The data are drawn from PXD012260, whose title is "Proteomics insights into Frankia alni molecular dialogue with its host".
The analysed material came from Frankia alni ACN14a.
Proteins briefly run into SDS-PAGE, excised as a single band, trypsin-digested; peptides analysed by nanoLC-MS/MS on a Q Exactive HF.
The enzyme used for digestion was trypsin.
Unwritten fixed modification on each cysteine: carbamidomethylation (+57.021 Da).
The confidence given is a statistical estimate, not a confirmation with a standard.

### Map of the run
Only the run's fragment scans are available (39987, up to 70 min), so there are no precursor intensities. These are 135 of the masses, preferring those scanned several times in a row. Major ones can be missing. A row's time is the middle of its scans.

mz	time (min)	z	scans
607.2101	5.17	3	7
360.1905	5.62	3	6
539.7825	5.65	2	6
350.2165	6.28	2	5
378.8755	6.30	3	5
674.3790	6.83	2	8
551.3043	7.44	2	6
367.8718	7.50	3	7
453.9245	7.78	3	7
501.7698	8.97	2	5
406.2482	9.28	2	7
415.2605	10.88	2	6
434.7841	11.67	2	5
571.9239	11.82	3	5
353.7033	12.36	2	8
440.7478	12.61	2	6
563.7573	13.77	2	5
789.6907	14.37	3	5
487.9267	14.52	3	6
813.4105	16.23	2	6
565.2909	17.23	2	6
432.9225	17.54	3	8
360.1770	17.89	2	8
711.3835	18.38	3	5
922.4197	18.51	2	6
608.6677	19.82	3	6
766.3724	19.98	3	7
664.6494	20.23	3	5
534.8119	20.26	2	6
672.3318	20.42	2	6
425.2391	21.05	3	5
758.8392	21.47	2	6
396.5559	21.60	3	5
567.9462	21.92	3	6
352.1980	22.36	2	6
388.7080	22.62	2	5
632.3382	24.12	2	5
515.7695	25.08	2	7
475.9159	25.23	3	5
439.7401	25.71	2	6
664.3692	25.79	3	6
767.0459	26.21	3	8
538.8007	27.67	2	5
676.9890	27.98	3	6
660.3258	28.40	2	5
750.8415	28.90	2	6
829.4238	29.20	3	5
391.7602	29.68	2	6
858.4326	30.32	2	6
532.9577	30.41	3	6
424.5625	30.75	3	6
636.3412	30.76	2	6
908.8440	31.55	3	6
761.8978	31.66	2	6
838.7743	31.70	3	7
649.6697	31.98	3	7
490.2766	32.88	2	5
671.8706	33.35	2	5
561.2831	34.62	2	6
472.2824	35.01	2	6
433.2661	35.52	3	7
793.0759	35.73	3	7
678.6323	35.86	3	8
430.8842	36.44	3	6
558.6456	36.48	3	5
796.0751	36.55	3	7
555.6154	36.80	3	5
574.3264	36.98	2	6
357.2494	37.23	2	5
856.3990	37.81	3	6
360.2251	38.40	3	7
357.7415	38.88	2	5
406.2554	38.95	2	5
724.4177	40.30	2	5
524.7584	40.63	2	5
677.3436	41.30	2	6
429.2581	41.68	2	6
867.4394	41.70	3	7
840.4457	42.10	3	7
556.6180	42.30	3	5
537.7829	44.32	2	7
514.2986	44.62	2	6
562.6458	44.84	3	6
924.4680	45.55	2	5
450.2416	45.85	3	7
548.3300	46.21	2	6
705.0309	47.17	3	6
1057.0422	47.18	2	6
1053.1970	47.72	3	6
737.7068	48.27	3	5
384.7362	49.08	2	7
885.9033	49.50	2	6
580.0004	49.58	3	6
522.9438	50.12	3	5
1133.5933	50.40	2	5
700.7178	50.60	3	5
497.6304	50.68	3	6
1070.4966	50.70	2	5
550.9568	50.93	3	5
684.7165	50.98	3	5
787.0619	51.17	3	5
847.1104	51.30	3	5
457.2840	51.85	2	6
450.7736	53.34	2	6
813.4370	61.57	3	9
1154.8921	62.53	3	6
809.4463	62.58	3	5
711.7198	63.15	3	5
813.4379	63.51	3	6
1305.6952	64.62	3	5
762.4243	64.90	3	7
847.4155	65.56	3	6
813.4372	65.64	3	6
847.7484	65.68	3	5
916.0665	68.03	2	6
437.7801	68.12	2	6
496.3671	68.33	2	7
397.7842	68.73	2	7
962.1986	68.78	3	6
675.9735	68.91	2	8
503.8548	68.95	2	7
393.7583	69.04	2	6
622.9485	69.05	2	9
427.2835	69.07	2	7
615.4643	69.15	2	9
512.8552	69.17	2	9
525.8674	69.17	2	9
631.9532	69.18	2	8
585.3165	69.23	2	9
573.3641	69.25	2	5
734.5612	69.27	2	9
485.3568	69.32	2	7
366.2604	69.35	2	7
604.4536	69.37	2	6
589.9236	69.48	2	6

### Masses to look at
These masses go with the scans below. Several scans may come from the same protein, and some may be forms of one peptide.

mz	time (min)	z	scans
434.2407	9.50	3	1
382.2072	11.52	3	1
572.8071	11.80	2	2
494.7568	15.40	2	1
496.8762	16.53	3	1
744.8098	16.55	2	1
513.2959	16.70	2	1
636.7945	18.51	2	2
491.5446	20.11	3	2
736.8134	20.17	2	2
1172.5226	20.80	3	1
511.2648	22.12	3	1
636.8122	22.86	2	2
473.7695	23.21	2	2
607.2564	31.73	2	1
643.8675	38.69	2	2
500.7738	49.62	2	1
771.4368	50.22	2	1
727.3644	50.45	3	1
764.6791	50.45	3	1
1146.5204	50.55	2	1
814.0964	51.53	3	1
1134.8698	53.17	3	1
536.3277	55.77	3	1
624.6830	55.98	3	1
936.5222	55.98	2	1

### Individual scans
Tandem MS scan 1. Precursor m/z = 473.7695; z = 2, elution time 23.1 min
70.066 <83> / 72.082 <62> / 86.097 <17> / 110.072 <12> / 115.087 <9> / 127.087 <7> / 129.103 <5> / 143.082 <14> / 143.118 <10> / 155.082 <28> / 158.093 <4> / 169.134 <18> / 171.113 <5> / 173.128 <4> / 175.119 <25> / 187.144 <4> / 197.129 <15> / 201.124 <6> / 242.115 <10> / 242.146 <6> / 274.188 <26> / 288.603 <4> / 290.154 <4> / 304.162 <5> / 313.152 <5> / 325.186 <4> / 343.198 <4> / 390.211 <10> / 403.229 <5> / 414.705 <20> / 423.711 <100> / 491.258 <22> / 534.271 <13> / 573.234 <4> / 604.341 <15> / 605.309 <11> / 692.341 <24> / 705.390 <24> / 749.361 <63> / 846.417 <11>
Assignments:
  175.119 y1
  390.211 y4
  491.258 y5
  604.341 y6
  705.390 y7
  143.082 b2
  343.198 b4
  158.093 y1-NH3
  325.186 b4-H2O
  115.087 a2
  72.082 Imm-V
  86.097 Imm-L/I
Putative peptide: AAVTLTGTGR 99%
Probably co-isolated: VPGSAMEVR, charge 2, m/z 473.24; its peaks: b2 197.129, y2 274.188, y3 403.229, y4 534.271, y5 605.309, y6 692.341, y7 749.361, y8 846.417

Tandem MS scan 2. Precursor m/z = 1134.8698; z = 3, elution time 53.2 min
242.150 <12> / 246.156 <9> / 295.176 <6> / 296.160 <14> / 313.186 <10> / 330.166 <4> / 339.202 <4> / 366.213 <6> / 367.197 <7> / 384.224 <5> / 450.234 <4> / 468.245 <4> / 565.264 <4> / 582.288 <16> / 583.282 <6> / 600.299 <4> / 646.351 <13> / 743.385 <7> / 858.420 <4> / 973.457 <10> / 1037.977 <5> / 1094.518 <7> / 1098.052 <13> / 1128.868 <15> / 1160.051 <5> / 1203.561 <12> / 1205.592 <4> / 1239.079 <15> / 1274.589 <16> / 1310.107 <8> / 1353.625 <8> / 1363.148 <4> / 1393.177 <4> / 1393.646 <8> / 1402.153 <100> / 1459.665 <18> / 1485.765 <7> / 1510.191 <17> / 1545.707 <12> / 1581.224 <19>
Assignments:
  246.156 y2
  646.351 y6
  1485.765 y14
  743.385 y14++
  973.457 y19++
  1037.977 y20++
  1094.518 y21++
  1203.561 y23++
  1239.079 y24++
  1274.589 y25++
  1310.107 y26++
  1353.625 y27++
  1402.153 y28++
  1459.665 y29++
  1510.191 y30++
  1545.707 y31++
  1581.224 y32++
  242.150 b2
  313.186 b3
  384.224 b4
  600.299 b6
  1393.646 y28-NH3++
  295.176 b3-H2O
  296.160 b3-NH3
  366.213 b4-H2O
  367.197 b4-NH3
  468.245 b5-NH3
  582.288 b6-H2O
  1128.868 precursor-H2O+++
  330.166 int(VTE)
Putative peptide: QIAATDPSAAASMLEACGGDAERLTGPDVTEAAR 99%

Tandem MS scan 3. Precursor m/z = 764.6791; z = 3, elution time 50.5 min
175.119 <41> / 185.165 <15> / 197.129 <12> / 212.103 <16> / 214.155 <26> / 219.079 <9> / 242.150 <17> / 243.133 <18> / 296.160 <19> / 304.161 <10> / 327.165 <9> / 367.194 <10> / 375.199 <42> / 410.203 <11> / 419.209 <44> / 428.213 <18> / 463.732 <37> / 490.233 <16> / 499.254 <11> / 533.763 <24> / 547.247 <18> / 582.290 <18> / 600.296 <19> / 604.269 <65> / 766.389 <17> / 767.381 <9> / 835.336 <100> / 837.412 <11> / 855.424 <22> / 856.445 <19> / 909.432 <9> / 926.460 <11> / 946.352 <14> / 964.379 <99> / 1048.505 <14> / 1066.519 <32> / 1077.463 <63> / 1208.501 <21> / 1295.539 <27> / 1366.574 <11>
Against scan 2, this peptide measures about 1110.57 Da lighter. Recurring here: scan 2's b2 and b6. Moved by the same mass: scan 2's y14 to 375.199 (y3 here).
Assignments:
  175.119 y1
  304.161 y2
  375.199 y3
  547.247 y5
  604.269 y6
  835.336 y8
  964.379 y9
  1077.463 y10
  1208.501 y11
  1295.539 y12
  1366.574 y13
  242.150 b2
  600.296 b6
  855.424 b9
  926.460 b10
  296.160 b3-NH3
  367.194 b4-NH3
  582.290 b6-H2O
  837.412 b9-H2O
  909.432 b10-NH3
  1066.519 b12-H2O
  214.155 a2
  219.079 int(SM)
  243.133 int(LE)
  327.165 int(PSAA)
Putative peptide: QIAATDPSAAASMLEACGGDAER 99%

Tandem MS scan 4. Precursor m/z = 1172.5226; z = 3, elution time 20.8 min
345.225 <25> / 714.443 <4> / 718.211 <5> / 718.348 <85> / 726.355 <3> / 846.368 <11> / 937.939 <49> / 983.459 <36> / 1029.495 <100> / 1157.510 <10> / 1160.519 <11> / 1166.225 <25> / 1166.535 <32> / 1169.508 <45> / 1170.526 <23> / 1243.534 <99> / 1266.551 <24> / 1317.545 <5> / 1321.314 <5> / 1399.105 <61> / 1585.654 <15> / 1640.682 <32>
Assignments:
  345.225 y3
  718.348 y8
  1029.495 y11
  937.939 y20++
  1266.551 y29++
  726.355 b8
  983.459 b11
  1169.508 b13
  1640.682 b20
  1243.534 b29++
  1399.105 b32++
  1585.654 b37++
Putative peptide: GRGPTGAEAADADAGGGGGDSGGGSTRQDPVDGGGSDVAR via the M+1 peak 60%; or another sequence or form 40%

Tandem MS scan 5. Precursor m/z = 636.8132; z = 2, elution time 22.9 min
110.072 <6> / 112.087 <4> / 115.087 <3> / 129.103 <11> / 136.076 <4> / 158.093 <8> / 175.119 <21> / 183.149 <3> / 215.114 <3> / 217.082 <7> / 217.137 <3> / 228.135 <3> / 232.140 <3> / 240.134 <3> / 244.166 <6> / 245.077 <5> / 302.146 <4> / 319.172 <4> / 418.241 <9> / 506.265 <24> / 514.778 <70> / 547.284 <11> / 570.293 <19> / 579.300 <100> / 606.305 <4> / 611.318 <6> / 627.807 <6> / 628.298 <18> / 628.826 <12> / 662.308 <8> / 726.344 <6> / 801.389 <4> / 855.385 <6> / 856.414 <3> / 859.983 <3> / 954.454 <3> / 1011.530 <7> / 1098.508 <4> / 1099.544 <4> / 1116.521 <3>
Assignments:
  175.119 y1
  232.140 y2
  319.172 y3
  418.241 y4
  547.284 y5
  662.308 y6
  514.778 y9++
  579.300 y10++
  245.077 b2
  611.318 b5
  726.344 b6
  855.385 b7
  954.454 b8
  1098.508 b10
  158.093 y1-NH3
  215.114 y2-NH3
  302.146 y3-NH3
  801.389 y7-NH3
  1011.530 y9-NH3
  506.265 y9-NH3++
  570.293 y10-H2O++
  217.082 a2
  627.807 precursor-H2O++
  628.298 precursor-NH3++
  112.087 Imm-R-NH3
Putative peptide: DEPLRDEVSGR 99%

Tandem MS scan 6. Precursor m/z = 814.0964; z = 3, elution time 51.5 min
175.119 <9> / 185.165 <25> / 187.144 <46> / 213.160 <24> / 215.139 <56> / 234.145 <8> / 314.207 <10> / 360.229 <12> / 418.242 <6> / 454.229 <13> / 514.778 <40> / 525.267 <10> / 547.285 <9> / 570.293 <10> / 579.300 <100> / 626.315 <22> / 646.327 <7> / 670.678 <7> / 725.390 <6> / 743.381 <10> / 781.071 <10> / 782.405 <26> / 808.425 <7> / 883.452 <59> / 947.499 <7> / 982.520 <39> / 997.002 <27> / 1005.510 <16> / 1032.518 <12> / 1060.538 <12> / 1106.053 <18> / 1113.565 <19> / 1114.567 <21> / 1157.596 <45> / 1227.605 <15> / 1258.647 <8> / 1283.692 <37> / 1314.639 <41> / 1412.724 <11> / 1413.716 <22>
Relative to scan 5, the neutral mass is about 1167.66 Da heavier. Shared peaks include scan 5's y1, y4, y5, y9++ and y10++. Moved by the same mass: that scan's b2 to 1412.724 (b12 here).
Assignments:
  175.119 y1
  418.242 y4
  547.285 y5
  514.778 y9++
  1157.596 y10
  579.300 y10++
  1005.510 y17++
  1114.567 y19++
  743.381 y19+++
  781.071 y20+++
  213.160 b2
  360.229 b3
  1283.692 b11
  1412.724 b12
  947.499 b16++
  570.293 y10-H2O++
  997.002 y17-NH3++
  1032.518 y18-NH3++
  1106.053 y19-NH3++
  185.165 a2
  808.425 precursor-NH3+++
Putative peptide: VLFAPNLAWRDEPLRDEVSGR 90%
Probably co-isolated: TLVSNMVTGVTAGYSK, charge 2, m/z 814.42; its peaks: b2 215.139, y2 234.145, b3 314.207, y4 454.229, y5 525.267, y6 626.315, b6 646.327, y8 782.405, y9 883.452, y10 982.520, y11 1113.565, y12 1227.605, y13 1314.639

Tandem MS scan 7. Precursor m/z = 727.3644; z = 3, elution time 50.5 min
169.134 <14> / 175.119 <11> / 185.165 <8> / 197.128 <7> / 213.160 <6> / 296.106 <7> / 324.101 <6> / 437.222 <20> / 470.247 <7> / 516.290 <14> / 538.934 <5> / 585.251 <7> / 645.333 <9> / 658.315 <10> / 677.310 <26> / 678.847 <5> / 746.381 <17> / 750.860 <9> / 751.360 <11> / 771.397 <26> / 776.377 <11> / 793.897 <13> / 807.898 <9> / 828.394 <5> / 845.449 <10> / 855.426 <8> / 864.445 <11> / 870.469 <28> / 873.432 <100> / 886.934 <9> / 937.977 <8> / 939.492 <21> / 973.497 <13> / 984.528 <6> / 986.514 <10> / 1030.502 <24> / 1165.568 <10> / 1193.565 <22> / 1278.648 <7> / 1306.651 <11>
Assignments: nothing assigned
Putative peptide: unknown

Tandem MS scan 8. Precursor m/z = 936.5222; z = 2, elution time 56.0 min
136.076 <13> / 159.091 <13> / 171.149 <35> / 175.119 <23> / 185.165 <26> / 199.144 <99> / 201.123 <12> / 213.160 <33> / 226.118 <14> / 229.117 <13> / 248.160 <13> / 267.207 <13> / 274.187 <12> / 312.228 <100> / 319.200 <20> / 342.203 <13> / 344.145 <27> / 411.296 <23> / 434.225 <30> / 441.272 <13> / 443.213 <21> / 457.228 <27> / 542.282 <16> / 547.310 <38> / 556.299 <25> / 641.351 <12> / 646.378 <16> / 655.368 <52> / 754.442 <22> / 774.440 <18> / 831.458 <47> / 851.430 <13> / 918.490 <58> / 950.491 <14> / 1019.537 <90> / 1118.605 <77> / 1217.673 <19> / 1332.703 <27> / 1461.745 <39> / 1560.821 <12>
Assignments:
  248.160 y2
  319.200 y3
  434.225 y4
  547.310 y5
  646.378 y6
  774.440 y8
  831.458 y9
  918.490 y10
  1019.537 y11
  1118.605 y12
  1217.673 y13
  1332.703 y14
  1461.745 y15
  1560.821 y16
  199.144 b2
  312.228 b3
  411.296 b4
  655.368 b6
  754.442 b7
  171.149 a2
  185.165 int(VL-CO)
  201.123 int(VT)
  213.160 int(VL)
  229.117 int(VE)
  342.203 int(LVE)
  344.145 int(VED)
  441.272 int(VLVE)
  443.213 int(VEDV)
  457.228 int(LVED)
Putative peptide: VVLVEDVVTSGGAVLDATK 99%

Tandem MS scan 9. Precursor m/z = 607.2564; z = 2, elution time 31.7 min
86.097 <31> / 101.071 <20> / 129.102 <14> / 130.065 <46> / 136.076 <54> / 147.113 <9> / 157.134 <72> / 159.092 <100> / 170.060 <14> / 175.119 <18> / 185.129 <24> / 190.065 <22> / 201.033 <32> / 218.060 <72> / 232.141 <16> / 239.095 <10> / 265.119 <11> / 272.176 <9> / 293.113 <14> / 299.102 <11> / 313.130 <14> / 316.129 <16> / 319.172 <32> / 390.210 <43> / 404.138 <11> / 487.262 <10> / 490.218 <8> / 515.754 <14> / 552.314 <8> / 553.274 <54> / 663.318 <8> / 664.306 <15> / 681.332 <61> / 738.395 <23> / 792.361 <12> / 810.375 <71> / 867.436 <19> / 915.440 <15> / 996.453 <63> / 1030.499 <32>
Assignments:
  175.119 y1
  232.141 y2
  319.172 y3
  390.210 y4
  553.274 y5
  681.332 y6
  810.375 y7
  996.453 y8
  218.060 b2
  404.138 b3
  663.318 y6-H2O
  664.306 y6-NH3
  792.361 y7-H2O
  490.218 y8-NH3++
  190.065 a2
  316.129 int(WE)
  101.071 Imm-Q
  136.076 Imm-Y
  159.092 Imm-W
Putative peptide: GCWEQYASGR 99%
Probably co-isolated: ALYEWNYKK, charge 2, m/z 607.81; its peaks: y1 147.113, b2 185.129, y4 552.314, y5 738.395, y6 867.436, y7 1030.499

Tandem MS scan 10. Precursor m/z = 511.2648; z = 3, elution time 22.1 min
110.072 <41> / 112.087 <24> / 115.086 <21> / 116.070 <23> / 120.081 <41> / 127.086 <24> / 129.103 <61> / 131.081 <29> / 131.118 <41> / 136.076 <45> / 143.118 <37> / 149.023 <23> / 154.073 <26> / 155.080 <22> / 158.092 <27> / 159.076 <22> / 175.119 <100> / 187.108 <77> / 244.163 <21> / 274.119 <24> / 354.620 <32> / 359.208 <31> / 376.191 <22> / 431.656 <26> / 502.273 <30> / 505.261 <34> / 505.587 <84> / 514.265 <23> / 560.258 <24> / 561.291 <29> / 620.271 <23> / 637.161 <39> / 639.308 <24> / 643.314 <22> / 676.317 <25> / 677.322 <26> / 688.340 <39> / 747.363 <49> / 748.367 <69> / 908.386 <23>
Assignments:
  175.119 y1
  505.261 y4
  620.271 y5
  688.340 y12++
  643.314 b6
  514.265 b9++
  158.092 y1-NH3
  505.587 precursor-NH3+++
  112.087 Imm-R-NH3
Putative peptide: RGEVSNLRDLCGR 90%

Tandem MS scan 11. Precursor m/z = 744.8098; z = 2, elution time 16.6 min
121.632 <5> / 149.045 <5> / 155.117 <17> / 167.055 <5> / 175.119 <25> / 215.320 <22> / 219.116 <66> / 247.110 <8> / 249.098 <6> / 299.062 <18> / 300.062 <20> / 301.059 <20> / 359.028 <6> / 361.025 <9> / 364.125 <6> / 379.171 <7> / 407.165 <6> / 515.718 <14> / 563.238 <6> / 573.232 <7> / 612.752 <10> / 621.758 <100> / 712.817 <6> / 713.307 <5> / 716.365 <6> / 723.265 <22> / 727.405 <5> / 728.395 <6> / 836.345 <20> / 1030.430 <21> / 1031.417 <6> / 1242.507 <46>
Assignments:
  175.119 y1
  563.238 y5
  723.265 y6
  836.345 y7
  1030.430 y9
  515.718 y9++
  573.232 y10++
  1242.507 y11
  621.758 y11++
  247.110 b2
  612.752 y11-H2O++
  219.116 a2
  407.165 int(PDGH)
Putative peptide: M[Oxidation]VPDGHLCGCGNR 99%

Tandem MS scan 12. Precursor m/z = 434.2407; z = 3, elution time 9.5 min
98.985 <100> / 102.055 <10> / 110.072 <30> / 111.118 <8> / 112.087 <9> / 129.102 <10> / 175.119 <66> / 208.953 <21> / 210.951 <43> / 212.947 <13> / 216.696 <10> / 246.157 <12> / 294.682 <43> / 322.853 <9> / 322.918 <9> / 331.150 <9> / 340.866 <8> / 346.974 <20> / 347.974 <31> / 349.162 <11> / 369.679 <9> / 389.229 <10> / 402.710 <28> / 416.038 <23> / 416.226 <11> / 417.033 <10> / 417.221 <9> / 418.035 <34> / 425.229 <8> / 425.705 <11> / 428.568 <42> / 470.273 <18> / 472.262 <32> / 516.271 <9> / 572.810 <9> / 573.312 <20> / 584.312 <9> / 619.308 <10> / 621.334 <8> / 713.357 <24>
Assignments:
  175.119 y1
  294.682 y5++
  416.226 y8++
  516.271 y10++
  572.810 y11++
  470.273 b4
  584.312 b6
  713.357 b7
  472.262 y4-NH3
  428.568 precursor-NH3+++
  102.055 Imm-E
  112.087 Imm-R-NH3
Putative peptide: RIAEGGEVTGRR 99%

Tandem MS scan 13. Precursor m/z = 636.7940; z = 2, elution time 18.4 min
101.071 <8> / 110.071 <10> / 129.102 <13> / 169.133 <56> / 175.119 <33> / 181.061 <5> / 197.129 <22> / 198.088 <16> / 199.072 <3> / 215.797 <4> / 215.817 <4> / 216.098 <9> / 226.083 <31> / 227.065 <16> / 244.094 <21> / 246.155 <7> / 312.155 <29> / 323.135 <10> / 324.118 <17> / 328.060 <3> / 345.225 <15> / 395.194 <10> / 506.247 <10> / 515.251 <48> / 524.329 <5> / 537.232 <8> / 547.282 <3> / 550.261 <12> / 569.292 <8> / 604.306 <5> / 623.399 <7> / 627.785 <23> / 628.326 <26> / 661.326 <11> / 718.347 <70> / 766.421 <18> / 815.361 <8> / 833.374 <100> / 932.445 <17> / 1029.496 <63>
Assignments:
  175.119 y1
  246.155 y2
  345.225 y3
  547.282 y5
  604.306 y6
  661.326 y7
  718.347 y8
  833.374 y9
  932.445 y10
  1029.496 y11
  515.251 y11++
  244.094 b2
  815.361 y9-H2O
  506.247 y11-H2O++
  226.083 b2-H2O
  227.065 b2-NH3
  323.135 b3-H2O
  324.118 b3-NH3
  537.232 b5-H2O
  101.071 a1
  216.098 a2
  627.785 precursor-H2O++
  169.133 int(PV-CO)
  197.129 int(PV)
  312.155 int(DPV)
Putative peptide: QDPVDGGGSDVAR 99%

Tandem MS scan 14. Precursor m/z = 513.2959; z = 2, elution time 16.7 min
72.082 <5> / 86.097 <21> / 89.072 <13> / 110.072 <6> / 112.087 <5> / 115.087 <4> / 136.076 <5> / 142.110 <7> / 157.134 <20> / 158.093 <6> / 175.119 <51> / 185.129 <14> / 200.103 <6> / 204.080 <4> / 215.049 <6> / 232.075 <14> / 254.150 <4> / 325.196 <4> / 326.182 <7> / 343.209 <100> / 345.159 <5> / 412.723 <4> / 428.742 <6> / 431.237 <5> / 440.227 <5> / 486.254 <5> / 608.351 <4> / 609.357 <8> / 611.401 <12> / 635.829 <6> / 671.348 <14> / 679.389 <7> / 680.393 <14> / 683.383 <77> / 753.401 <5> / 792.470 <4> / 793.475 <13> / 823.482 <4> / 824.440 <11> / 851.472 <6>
Assignments:
  175.119 y1
  343.209 y3
  185.129 b2
  683.383 b7
  851.472 b9
  158.093 y1-NH3
  325.196 y3-H2O
  326.182 y3-NH3
  440.227 y4-H2O
  753.401 y7-NH3
  824.440 y8-NH3
  412.723 y8-NH3++
  157.134 a2
  823.482 a9
  72.082 Imm-V
  86.097 Imm-L/I
  112.087 Imm-R-NH3
Putative peptide: ALAGVRDPAR 90%

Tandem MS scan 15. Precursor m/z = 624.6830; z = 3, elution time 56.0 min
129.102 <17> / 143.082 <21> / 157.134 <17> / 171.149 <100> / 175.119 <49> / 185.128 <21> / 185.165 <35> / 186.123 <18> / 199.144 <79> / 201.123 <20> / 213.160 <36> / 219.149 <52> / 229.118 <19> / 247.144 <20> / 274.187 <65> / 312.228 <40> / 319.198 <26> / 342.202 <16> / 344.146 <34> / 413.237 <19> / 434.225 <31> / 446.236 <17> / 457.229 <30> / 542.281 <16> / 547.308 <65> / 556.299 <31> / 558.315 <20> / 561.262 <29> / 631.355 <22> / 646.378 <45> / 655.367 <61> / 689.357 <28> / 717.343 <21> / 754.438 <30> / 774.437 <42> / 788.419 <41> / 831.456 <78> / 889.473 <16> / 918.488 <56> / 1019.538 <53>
Same neutral mass as scan 8, at another charge and at about the same time. Recurring here: scan 8's y3, y4, y5, y6, y8, y9, y10 and y11.
Assignments:
  319.198 y3
  434.225 y4
  547.308 y5
  646.378 y6
  774.437 y8
  831.456 y9
  918.488 y10
  1019.538 y11
  199.144 b2
  312.228 b3
  655.367 b6
  754.438 b7
  129.102 y1-H2O
  171.149 a2
  185.165 int(VL-CO)
  201.123 int(VT)
  213.160 int(VL)
  229.118 int(VE)
  342.202 int(LVE)
  344.146 int(VED)
  457.229 int(LVED)
Putative peptide: VVLVEDVVTSGGAVLDATK 99%

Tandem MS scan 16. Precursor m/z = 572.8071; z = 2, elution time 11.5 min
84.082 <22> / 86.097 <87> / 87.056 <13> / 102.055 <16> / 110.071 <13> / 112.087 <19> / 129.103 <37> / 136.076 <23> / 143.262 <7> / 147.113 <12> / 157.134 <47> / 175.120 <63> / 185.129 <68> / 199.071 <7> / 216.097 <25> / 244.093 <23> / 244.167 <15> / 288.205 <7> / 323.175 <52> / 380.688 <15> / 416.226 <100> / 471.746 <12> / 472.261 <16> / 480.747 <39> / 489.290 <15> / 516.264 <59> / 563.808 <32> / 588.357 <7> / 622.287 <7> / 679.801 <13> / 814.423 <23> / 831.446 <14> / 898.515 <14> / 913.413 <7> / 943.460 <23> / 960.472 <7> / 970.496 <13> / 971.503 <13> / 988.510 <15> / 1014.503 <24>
Compared with scan 12, the neutral mass is about 156.10 Da lighter. Shared peaks include that scan's y1, y8++ and y10++.
Assignments:
  175.120 y1
  489.290 y4
  588.357 y5
  831.446 y8
  416.226 y8++
  480.747 y9++
  516.264 y10++
  185.129 b2
  970.496 b10
  472.261 y4-NH3
  814.423 y8-NH3
  943.460 y9-NH3
  471.746 y9-H2O++
  1014.503 y10-NH3
  157.134 a2
  563.808 precursor-H2O++
  244.093 int(EGG)
  86.097 Imm-L/I
  102.055 Imm-E
  112.087 Imm-R-NH3
  971.503 b10 isotope
Putative peptide: IAEGGEVTGRR 99%

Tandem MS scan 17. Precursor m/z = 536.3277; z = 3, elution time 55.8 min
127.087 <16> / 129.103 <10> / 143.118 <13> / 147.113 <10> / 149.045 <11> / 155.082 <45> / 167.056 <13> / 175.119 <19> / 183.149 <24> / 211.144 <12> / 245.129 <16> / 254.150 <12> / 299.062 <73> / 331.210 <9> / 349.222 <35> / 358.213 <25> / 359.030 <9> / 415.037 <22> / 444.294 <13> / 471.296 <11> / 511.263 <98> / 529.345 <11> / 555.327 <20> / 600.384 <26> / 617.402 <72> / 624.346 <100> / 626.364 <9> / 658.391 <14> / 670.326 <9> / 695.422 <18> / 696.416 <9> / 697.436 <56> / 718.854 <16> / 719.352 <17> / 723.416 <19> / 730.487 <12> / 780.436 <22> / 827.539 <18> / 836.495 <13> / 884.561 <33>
Assignments:
  147.113 y1
  617.402 y5
  730.487 y6
  827.539 y7
  884.561 y8
  511.263 b5
  624.346 b6
  723.416 b7
  780.436 b8
  129.103 y1-H2O
  695.422 a7
  127.087 int(GP-CO)
  155.082 int(GP)
  183.149 int(PL-CO)
  211.144 int(PL)
  245.129 int(PF)
  254.150 int(VGP)
  358.213 int(LPF)
  471.296 int(LPFL)
Putative peptide: RPAADLVGPLPFLLK 99%

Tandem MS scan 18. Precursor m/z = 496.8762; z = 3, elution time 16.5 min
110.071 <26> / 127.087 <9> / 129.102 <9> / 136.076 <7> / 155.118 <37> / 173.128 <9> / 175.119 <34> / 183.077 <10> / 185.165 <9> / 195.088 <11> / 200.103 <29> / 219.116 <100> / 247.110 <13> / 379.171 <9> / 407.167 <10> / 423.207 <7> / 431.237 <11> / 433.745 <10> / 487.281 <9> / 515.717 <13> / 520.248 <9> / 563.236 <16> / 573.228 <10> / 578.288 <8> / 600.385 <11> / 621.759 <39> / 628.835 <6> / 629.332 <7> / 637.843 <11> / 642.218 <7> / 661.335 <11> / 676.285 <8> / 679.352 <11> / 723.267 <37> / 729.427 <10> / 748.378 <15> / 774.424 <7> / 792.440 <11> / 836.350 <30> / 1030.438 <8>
Same neutral mass as scan 11, at another charge and at about the same time. Recurring here: that scan's y1, y5, y6, y7, y9, y9++, y10++ and y11++.
Assignments:
  175.119 y1
  563.236 y5
  723.267 y6
  836.350 y7
  1030.438 y9
  515.717 y9++
  573.228 y10++
  621.759 y11++
  247.110 b2
  219.116 a2
  195.088 int(GH)
  407.167 int(PDGH)
  520.248 int(PDGHL)
  110.071 Imm-H
Putative peptide: M[Oxidation]VPDGHLCGCGNR 99%

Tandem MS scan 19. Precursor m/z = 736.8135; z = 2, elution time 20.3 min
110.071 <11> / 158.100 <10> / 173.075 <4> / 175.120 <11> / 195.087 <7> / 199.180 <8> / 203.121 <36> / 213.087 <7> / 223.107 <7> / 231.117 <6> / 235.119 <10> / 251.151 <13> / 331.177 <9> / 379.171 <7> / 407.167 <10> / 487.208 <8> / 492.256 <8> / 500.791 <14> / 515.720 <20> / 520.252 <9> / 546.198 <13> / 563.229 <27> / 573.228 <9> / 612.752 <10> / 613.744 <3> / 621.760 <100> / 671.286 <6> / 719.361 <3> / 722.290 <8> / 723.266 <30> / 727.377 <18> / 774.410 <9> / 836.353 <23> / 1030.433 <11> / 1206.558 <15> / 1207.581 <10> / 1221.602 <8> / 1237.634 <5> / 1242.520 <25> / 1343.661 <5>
Relative to scan 11, the neutral mass is about 15.99 Da lighter. Shared peaks include that scan's y1, y6, y7, y9, y9++, y10++, y11 and y11++. Moved by the same mass: scan 11's b2 to 231.117.
Assignments:
  175.120 y1
  723.266 y6
  836.353 y7
  487.208 y8++
  1030.433 y9
  515.720 y9++
  573.228 y10++
  1242.520 y11
  621.760 y11++
  231.117 b2
  612.752 y11-H2O++
  203.121 a2
  195.087 int(GH)
  213.087 int(PD)
  251.151 int(HL)
  407.167 int(PDGH)
  520.252 int(PDGHL)
  110.071 Imm-H
Putative peptide: MVPDGHLCGCGNR 99%

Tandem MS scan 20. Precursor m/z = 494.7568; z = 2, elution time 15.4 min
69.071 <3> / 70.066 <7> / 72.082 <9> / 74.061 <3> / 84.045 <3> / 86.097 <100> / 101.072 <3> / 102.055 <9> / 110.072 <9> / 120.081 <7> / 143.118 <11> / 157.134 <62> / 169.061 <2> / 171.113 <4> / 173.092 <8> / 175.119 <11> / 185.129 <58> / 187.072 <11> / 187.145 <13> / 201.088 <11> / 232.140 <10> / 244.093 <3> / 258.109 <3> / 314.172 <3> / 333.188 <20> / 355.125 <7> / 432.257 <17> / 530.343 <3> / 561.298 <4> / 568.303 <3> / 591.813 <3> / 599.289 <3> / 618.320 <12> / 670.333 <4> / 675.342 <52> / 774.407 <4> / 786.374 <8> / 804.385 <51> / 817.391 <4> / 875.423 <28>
Relative to scan 16, this peptide measures about 156.10 Da lighter. The peaks in common include that scan's b2 and y1. Shifted by that mass: that scan's y4 to 333.188 (y3 here), y5 to 432.257 (y4 here), y8 to 675.342 (y7 here).
Assignments:
  175.119 y1
  232.140 y2
  333.188 y3
  432.257 y4
  561.298 y5
  618.320 y6
  675.342 y7
  804.385 y8
  875.423 y9
  185.129 b2
  314.172 b3
  786.374 y8-H2O
  157.134 a2
  169.061 int(EG-H2O)
  173.092 int(AE-CO)
  187.072 int(EG)
  201.088 int(AE)
  244.093 int(EGG)
  258.109 int(AEG)
  72.082 Imm-V
  74.061 Imm-T
  84.045 Imm-E-H2O
  86.097 Imm-L/I
  102.055 Imm-E
Putative peptide: IAEGGEVTGR 99%

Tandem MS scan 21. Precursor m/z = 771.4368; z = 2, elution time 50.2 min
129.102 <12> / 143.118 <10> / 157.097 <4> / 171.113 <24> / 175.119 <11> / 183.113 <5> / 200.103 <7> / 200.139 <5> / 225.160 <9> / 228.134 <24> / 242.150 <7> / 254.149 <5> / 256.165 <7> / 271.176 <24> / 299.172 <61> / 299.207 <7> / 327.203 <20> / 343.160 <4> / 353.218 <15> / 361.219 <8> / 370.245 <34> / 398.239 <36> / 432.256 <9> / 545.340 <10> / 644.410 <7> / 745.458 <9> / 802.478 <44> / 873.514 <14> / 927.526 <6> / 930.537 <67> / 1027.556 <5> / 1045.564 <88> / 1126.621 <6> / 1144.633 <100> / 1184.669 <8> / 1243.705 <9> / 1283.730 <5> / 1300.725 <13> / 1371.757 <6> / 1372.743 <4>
Assignments:
  175.119 y1
  361.219 y3
  432.256 y4
  545.340 y5
  644.410 y6
  745.458 y7
  802.478 y8
  873.514 y9
  930.537 y10
  1045.564 y11
  1144.633 y12
  1243.705 y13
  1300.725 y14
  1371.757 y15
  171.113 b2
  242.150 b3
  299.172 b4
  398.239 b5
  1027.556 y11-H2O
  1126.621 y12-H2O
  143.118 a2
  271.176 a4
  370.245 a5
  129.102 int(GV-CO)
  157.097 int(GV)
  200.103 int(AAG)
  228.134 int(AGV)
  256.165 int(GVV)
  327.203 int(AGVV)
  343.160 int(VDGA)
Putative peptide: VAAGVVDGAGTVLASVR 99%

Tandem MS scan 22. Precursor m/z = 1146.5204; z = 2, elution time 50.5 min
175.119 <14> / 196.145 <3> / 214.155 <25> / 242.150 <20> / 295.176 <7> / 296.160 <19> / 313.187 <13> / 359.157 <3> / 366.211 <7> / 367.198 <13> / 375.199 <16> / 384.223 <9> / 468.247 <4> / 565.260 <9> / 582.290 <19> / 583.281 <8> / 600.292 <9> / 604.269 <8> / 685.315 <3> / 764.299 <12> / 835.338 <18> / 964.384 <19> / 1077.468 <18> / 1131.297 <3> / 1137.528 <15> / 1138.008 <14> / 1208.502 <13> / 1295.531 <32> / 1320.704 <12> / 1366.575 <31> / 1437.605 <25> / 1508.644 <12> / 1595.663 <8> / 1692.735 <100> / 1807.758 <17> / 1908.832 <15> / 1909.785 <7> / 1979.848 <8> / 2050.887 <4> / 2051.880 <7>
Same neutral mass as scan 3, in a different charge state and at about the same time. Recurring here: that scan's y3, y6, y8, y9, y10, y11, y12 and y13.
Assignments:
  175.119 y1
  375.199 y3
  604.269 y6
  764.299 y7
  835.338 y8
  964.384 y9
  1077.468 y10
  1208.502 y11
  1295.531 y12
  1366.575 y13
  1437.605 y14
  1508.644 y15
  1595.663 y16
  1692.735 y17
  1807.758 y18
  1979.848 y20
  2050.887 y21
  242.150 b2
  313.187 b3
  384.223 b4
  600.292 b6
  295.176 b3-H2O
  296.160 b3-NH3
  366.211 b4-H2O
  367.198 b4-NH3
  468.247 b5-NH3
  582.290 b6-H2O
  214.155 a2
  1138.008 precursor-NH3++
  359.157 int(AATD)
  2051.880 y21 isotope
Putative peptide: QIAATDPSAAASMLEACGGDAER 99%

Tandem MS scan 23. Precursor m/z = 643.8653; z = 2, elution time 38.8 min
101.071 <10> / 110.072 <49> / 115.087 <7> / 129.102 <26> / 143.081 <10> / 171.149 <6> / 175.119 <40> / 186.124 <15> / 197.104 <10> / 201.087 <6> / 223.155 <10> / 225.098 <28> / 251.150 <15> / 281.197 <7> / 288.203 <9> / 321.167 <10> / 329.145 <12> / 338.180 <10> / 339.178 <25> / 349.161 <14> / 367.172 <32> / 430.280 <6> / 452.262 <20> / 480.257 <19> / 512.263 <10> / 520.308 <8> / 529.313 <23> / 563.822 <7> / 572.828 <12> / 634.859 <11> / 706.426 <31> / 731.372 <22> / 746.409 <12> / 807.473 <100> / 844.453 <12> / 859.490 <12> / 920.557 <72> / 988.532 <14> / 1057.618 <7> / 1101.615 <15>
Assignments:
  175.119 y1
  288.203 y2
  706.426 y6
  807.473 y7
  920.557 y8
  1057.618 y9
  529.313 y9++
  572.828 y10++
  143.081 b2
  367.172 b4
  480.257 b5
  520.308 y9-H2O++
  563.822 y10-H2O++
  349.161 b4-H2O
  115.087 a2
  339.178 a4
  452.262 a5
  634.859 precursor-H2O++
  197.104 int(SH-CO)
  223.155 int(HL-CO)
  225.098 int(SH)
  251.150 int(HL)
  338.180 int(SHL)
  110.072 Imm-H
Putative peptide: AASHLTGTFLLR 99%
Probably co-isolated: GKLEIELTVER, charge 2, m/z 643.87; its peaks: b2 186.124, y6 746.409, y7 859.490, y8 988.532, y9 1101.615

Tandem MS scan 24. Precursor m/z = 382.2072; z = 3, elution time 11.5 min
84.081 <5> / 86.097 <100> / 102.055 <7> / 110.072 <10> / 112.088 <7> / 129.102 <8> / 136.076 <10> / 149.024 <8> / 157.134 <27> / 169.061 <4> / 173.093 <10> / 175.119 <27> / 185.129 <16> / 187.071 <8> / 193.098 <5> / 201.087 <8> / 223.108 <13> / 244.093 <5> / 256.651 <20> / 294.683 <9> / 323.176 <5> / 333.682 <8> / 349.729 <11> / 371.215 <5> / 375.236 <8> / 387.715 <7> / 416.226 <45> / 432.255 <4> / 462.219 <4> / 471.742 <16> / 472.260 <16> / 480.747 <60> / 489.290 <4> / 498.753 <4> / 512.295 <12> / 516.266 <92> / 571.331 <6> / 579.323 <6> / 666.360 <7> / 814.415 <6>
The same neutral mass as scan 16, in a different charge state and at about the same time. The peaks in common include scan 16's b2, y1, y4, y8++, y9++ and y10++.
Assignments:
  175.119 y1
  489.290 y4
  294.683 y5++
  387.715 y7++
  416.226 y8++
  480.747 y9++
  516.266 y10++
  185.129 b2
  371.215 y3-NH3
  472.260 y4-NH3
  571.331 y5-NH3
  814.415 y8-NH3
  471.742 y9-H2O++
  157.134 a2
  169.061 int(EG-H2O)
  173.093 int(AE-CO)
  187.071 int(EG)
  201.087 int(AE)
  244.093 int(EGG)
  86.097 Imm-L/I
  102.055 Imm-E
  112.088 Imm-R-NH3
Putative peptide: IAEGGEVTGRR 99%

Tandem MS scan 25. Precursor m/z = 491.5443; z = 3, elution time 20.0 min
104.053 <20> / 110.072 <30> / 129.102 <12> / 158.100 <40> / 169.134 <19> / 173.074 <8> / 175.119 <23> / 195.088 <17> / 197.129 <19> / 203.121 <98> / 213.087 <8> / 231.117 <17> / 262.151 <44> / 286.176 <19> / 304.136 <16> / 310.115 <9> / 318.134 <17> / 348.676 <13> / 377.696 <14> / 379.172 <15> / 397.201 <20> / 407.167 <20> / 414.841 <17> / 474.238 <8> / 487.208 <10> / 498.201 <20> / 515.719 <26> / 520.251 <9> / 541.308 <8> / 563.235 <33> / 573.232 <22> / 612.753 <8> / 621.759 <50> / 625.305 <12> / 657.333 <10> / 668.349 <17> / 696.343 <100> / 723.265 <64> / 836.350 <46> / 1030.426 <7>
The same neutral mass as scan 19, at another charge and at about the same time. Shared peaks include that scan's y1, y6, y7, y8++, y9, y9++, y10++ and y11++.
Assignments:
  175.119 y1
  563.235 y5
  723.265 y6
  836.350 y7
  487.208 y8++
  1030.426 y9
  515.719 y9++
  573.232 y10++
  621.759 y11++
  414.841 y11+++
  231.117 b2
  612.753 y11-H2O++
  203.121 a2
  169.134 int(VP-CO)
  195.088 int(GH)
  197.129 int(VP)
  213.087 int(PD)
  310.115 int(DGH)
  407.167 int(PDGH)
  520.251 int(PDGHL)
  104.053 Imm-M
  110.072 Imm-H
Putative peptide: MVPDGHLCGCGNR 99%

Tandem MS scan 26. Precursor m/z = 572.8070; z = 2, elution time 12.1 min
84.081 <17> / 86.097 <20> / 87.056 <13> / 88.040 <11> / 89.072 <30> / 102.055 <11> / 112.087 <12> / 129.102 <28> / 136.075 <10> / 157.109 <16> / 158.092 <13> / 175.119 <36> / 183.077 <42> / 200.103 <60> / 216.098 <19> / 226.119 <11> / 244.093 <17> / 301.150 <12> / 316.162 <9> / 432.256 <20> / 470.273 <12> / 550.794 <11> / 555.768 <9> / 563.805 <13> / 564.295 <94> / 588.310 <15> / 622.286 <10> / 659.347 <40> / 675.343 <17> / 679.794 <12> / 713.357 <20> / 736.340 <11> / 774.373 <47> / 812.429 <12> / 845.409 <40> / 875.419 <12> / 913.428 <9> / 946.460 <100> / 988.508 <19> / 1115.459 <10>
Relative to scan 20, the neutral mass is about 156.10 Da heavier. The peaks in common include scan 20's y1, y4, y7 and y9. Moved by the same mass: scan 20's b3 to 470.273 (b4 here).
Assignments:
  175.119 y1
  432.256 y4
  675.343 y7
  875.419 y9
  988.508 y10
  470.273 b4
  713.357 b7
  812.429 b8
  157.109 y1-H2O
  158.092 y1-NH3
  316.162 y3-NH3
  301.150 y6-NH3++
  563.805 precursor-H2O++
  564.295 precursor-NH3++
  244.093 int(EGG)
  86.097 Imm-L/I
  102.055 Imm-E
  112.087 Imm-R-NH3
Putative peptide: RIAEGGEVTGR 99%

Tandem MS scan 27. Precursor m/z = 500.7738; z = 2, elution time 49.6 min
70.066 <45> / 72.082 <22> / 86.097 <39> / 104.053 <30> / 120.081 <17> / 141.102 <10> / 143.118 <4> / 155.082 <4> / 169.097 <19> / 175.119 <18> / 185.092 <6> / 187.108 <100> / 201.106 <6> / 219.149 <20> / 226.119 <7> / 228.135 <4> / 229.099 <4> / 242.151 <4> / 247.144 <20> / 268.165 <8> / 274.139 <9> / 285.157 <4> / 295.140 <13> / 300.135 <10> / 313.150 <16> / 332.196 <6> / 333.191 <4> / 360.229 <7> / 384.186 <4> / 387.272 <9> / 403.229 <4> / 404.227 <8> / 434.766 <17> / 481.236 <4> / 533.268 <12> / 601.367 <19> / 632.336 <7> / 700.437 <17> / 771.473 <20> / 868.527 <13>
Assignments:
  187.108 y2
  274.139 y3
  247.144 b2
  360.229 b3
  169.097 y2-H2O
  384.186 y5-H2O
  481.236 y6-H2O
  219.149 a2
  155.082 int(PG)
  185.092 int(SP)
  226.119 int(APG)
  313.150 int(PGAS)
  332.196 int(FLA)
  70.066 Imm-P
  72.082 Imm-V
  86.097 Imm-L/I
  120.081 Imm-F
Putative peptide: VFLAAPGASPA 90%
Probably co-isolated: MPAVVDLVR, charge 2, m/z 500.29; its peaks: y1 175.119, b2 229.099, b3 300.135, y3 387.272, y5 601.367, y6 700.437, y7 771.473, y8 868.527

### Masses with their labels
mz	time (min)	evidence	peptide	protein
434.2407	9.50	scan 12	RIAEGGEVTGRR	pyrE
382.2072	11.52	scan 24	IAEGGEVTGRR	pyrE
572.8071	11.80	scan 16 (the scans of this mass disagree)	IAEGGEVTGRR	pyrE
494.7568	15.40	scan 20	IAEGGEVTGR	pyrE
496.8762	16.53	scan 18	M[Oxidation]VPDGHLCGCGNR	Glucokinase (Q0RFL1)
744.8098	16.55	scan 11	M[Oxidation]VPDGHLCGCGNR	Glucokinase (Q0RFL1)
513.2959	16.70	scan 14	ALAGVRDPAR	manA
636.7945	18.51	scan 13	QDPVDGGGSDVAR	manA
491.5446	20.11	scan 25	MVPDGHLCGCGNR	Glucokinase (Q0RFL1)
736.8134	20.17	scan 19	MVPDGHLCGCGNR	Glucokinase (Q0RFL1)
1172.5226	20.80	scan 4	GRGPTGAEAADADAGGGGGDSGGGSTRQDPVDGGGSDVAR via the M+1 peak (uncertain)	manA, if the peptide is right
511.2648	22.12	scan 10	RGEVSNLRDLCGR	Uncharacterized protein (Q70YZ9)
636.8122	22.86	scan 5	DEPLRDEVSGR	Glucokinase (Q0RFL1)
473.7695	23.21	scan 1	AAVTLTGTGR	manA
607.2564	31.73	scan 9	GCWEQYASGR	Glucokinase (Q0RFL1)
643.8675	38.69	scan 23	AASHLTGTFLLR	pyrE
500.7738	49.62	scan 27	VFLAAPGASPA	manA
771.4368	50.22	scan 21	VAAGVVDGAGTVLASVR	Glucokinase (Q0RFL1)
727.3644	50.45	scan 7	no label	-
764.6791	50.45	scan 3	QIAATDPSAAASMLEACGGDAER	Glucokinase (Q0RFL1)
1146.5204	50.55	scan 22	QIAATDPSAAASMLEACGGDAER	Glucokinase (Q0RFL1)
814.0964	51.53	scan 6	VLFAPNLAWRDEPLRDEVSGR	Glucokinase (Q0RFL1)
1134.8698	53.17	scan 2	QIAATDPSAAASMLEACGGDAERLTGPDVTEAAR	Glucokinase (Q0RFL1)
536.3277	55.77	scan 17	RPAADLVGPLPFLLK	manA
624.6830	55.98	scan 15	VVLVEDVVTSGGAVLDATK	pyrE
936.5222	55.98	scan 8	VVLVEDVVTSGGAVLDATK	pyrE

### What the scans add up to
- Scans 1, 13, 14, 17 and 27: 5 peptides of Mannose-6-phosphate isomerase (manA, Q0RR92). These scans cover residues 61-75, 133-142, 231-243 and 411-431 of its 431 residues. Scan 4 may belong here too.
- Scans 2, 3, 5, 6, 9, 11, 18, 19, 21, 22 and 25: 7 peptides of Glucokinase (FRAAL5091, Q0RFL1). These scans cover residues 8-24, 70-90, 155-177 and 185-218 of its 307 residues.
- Scans 8, 12, 15, 16, 20, 23, 24 and 26: 6 peptides of Orotate phosphoribosyltransferase (pyrE, Q0RRU5). These scans cover residues 13-24 and 99-129 of its 177 residues.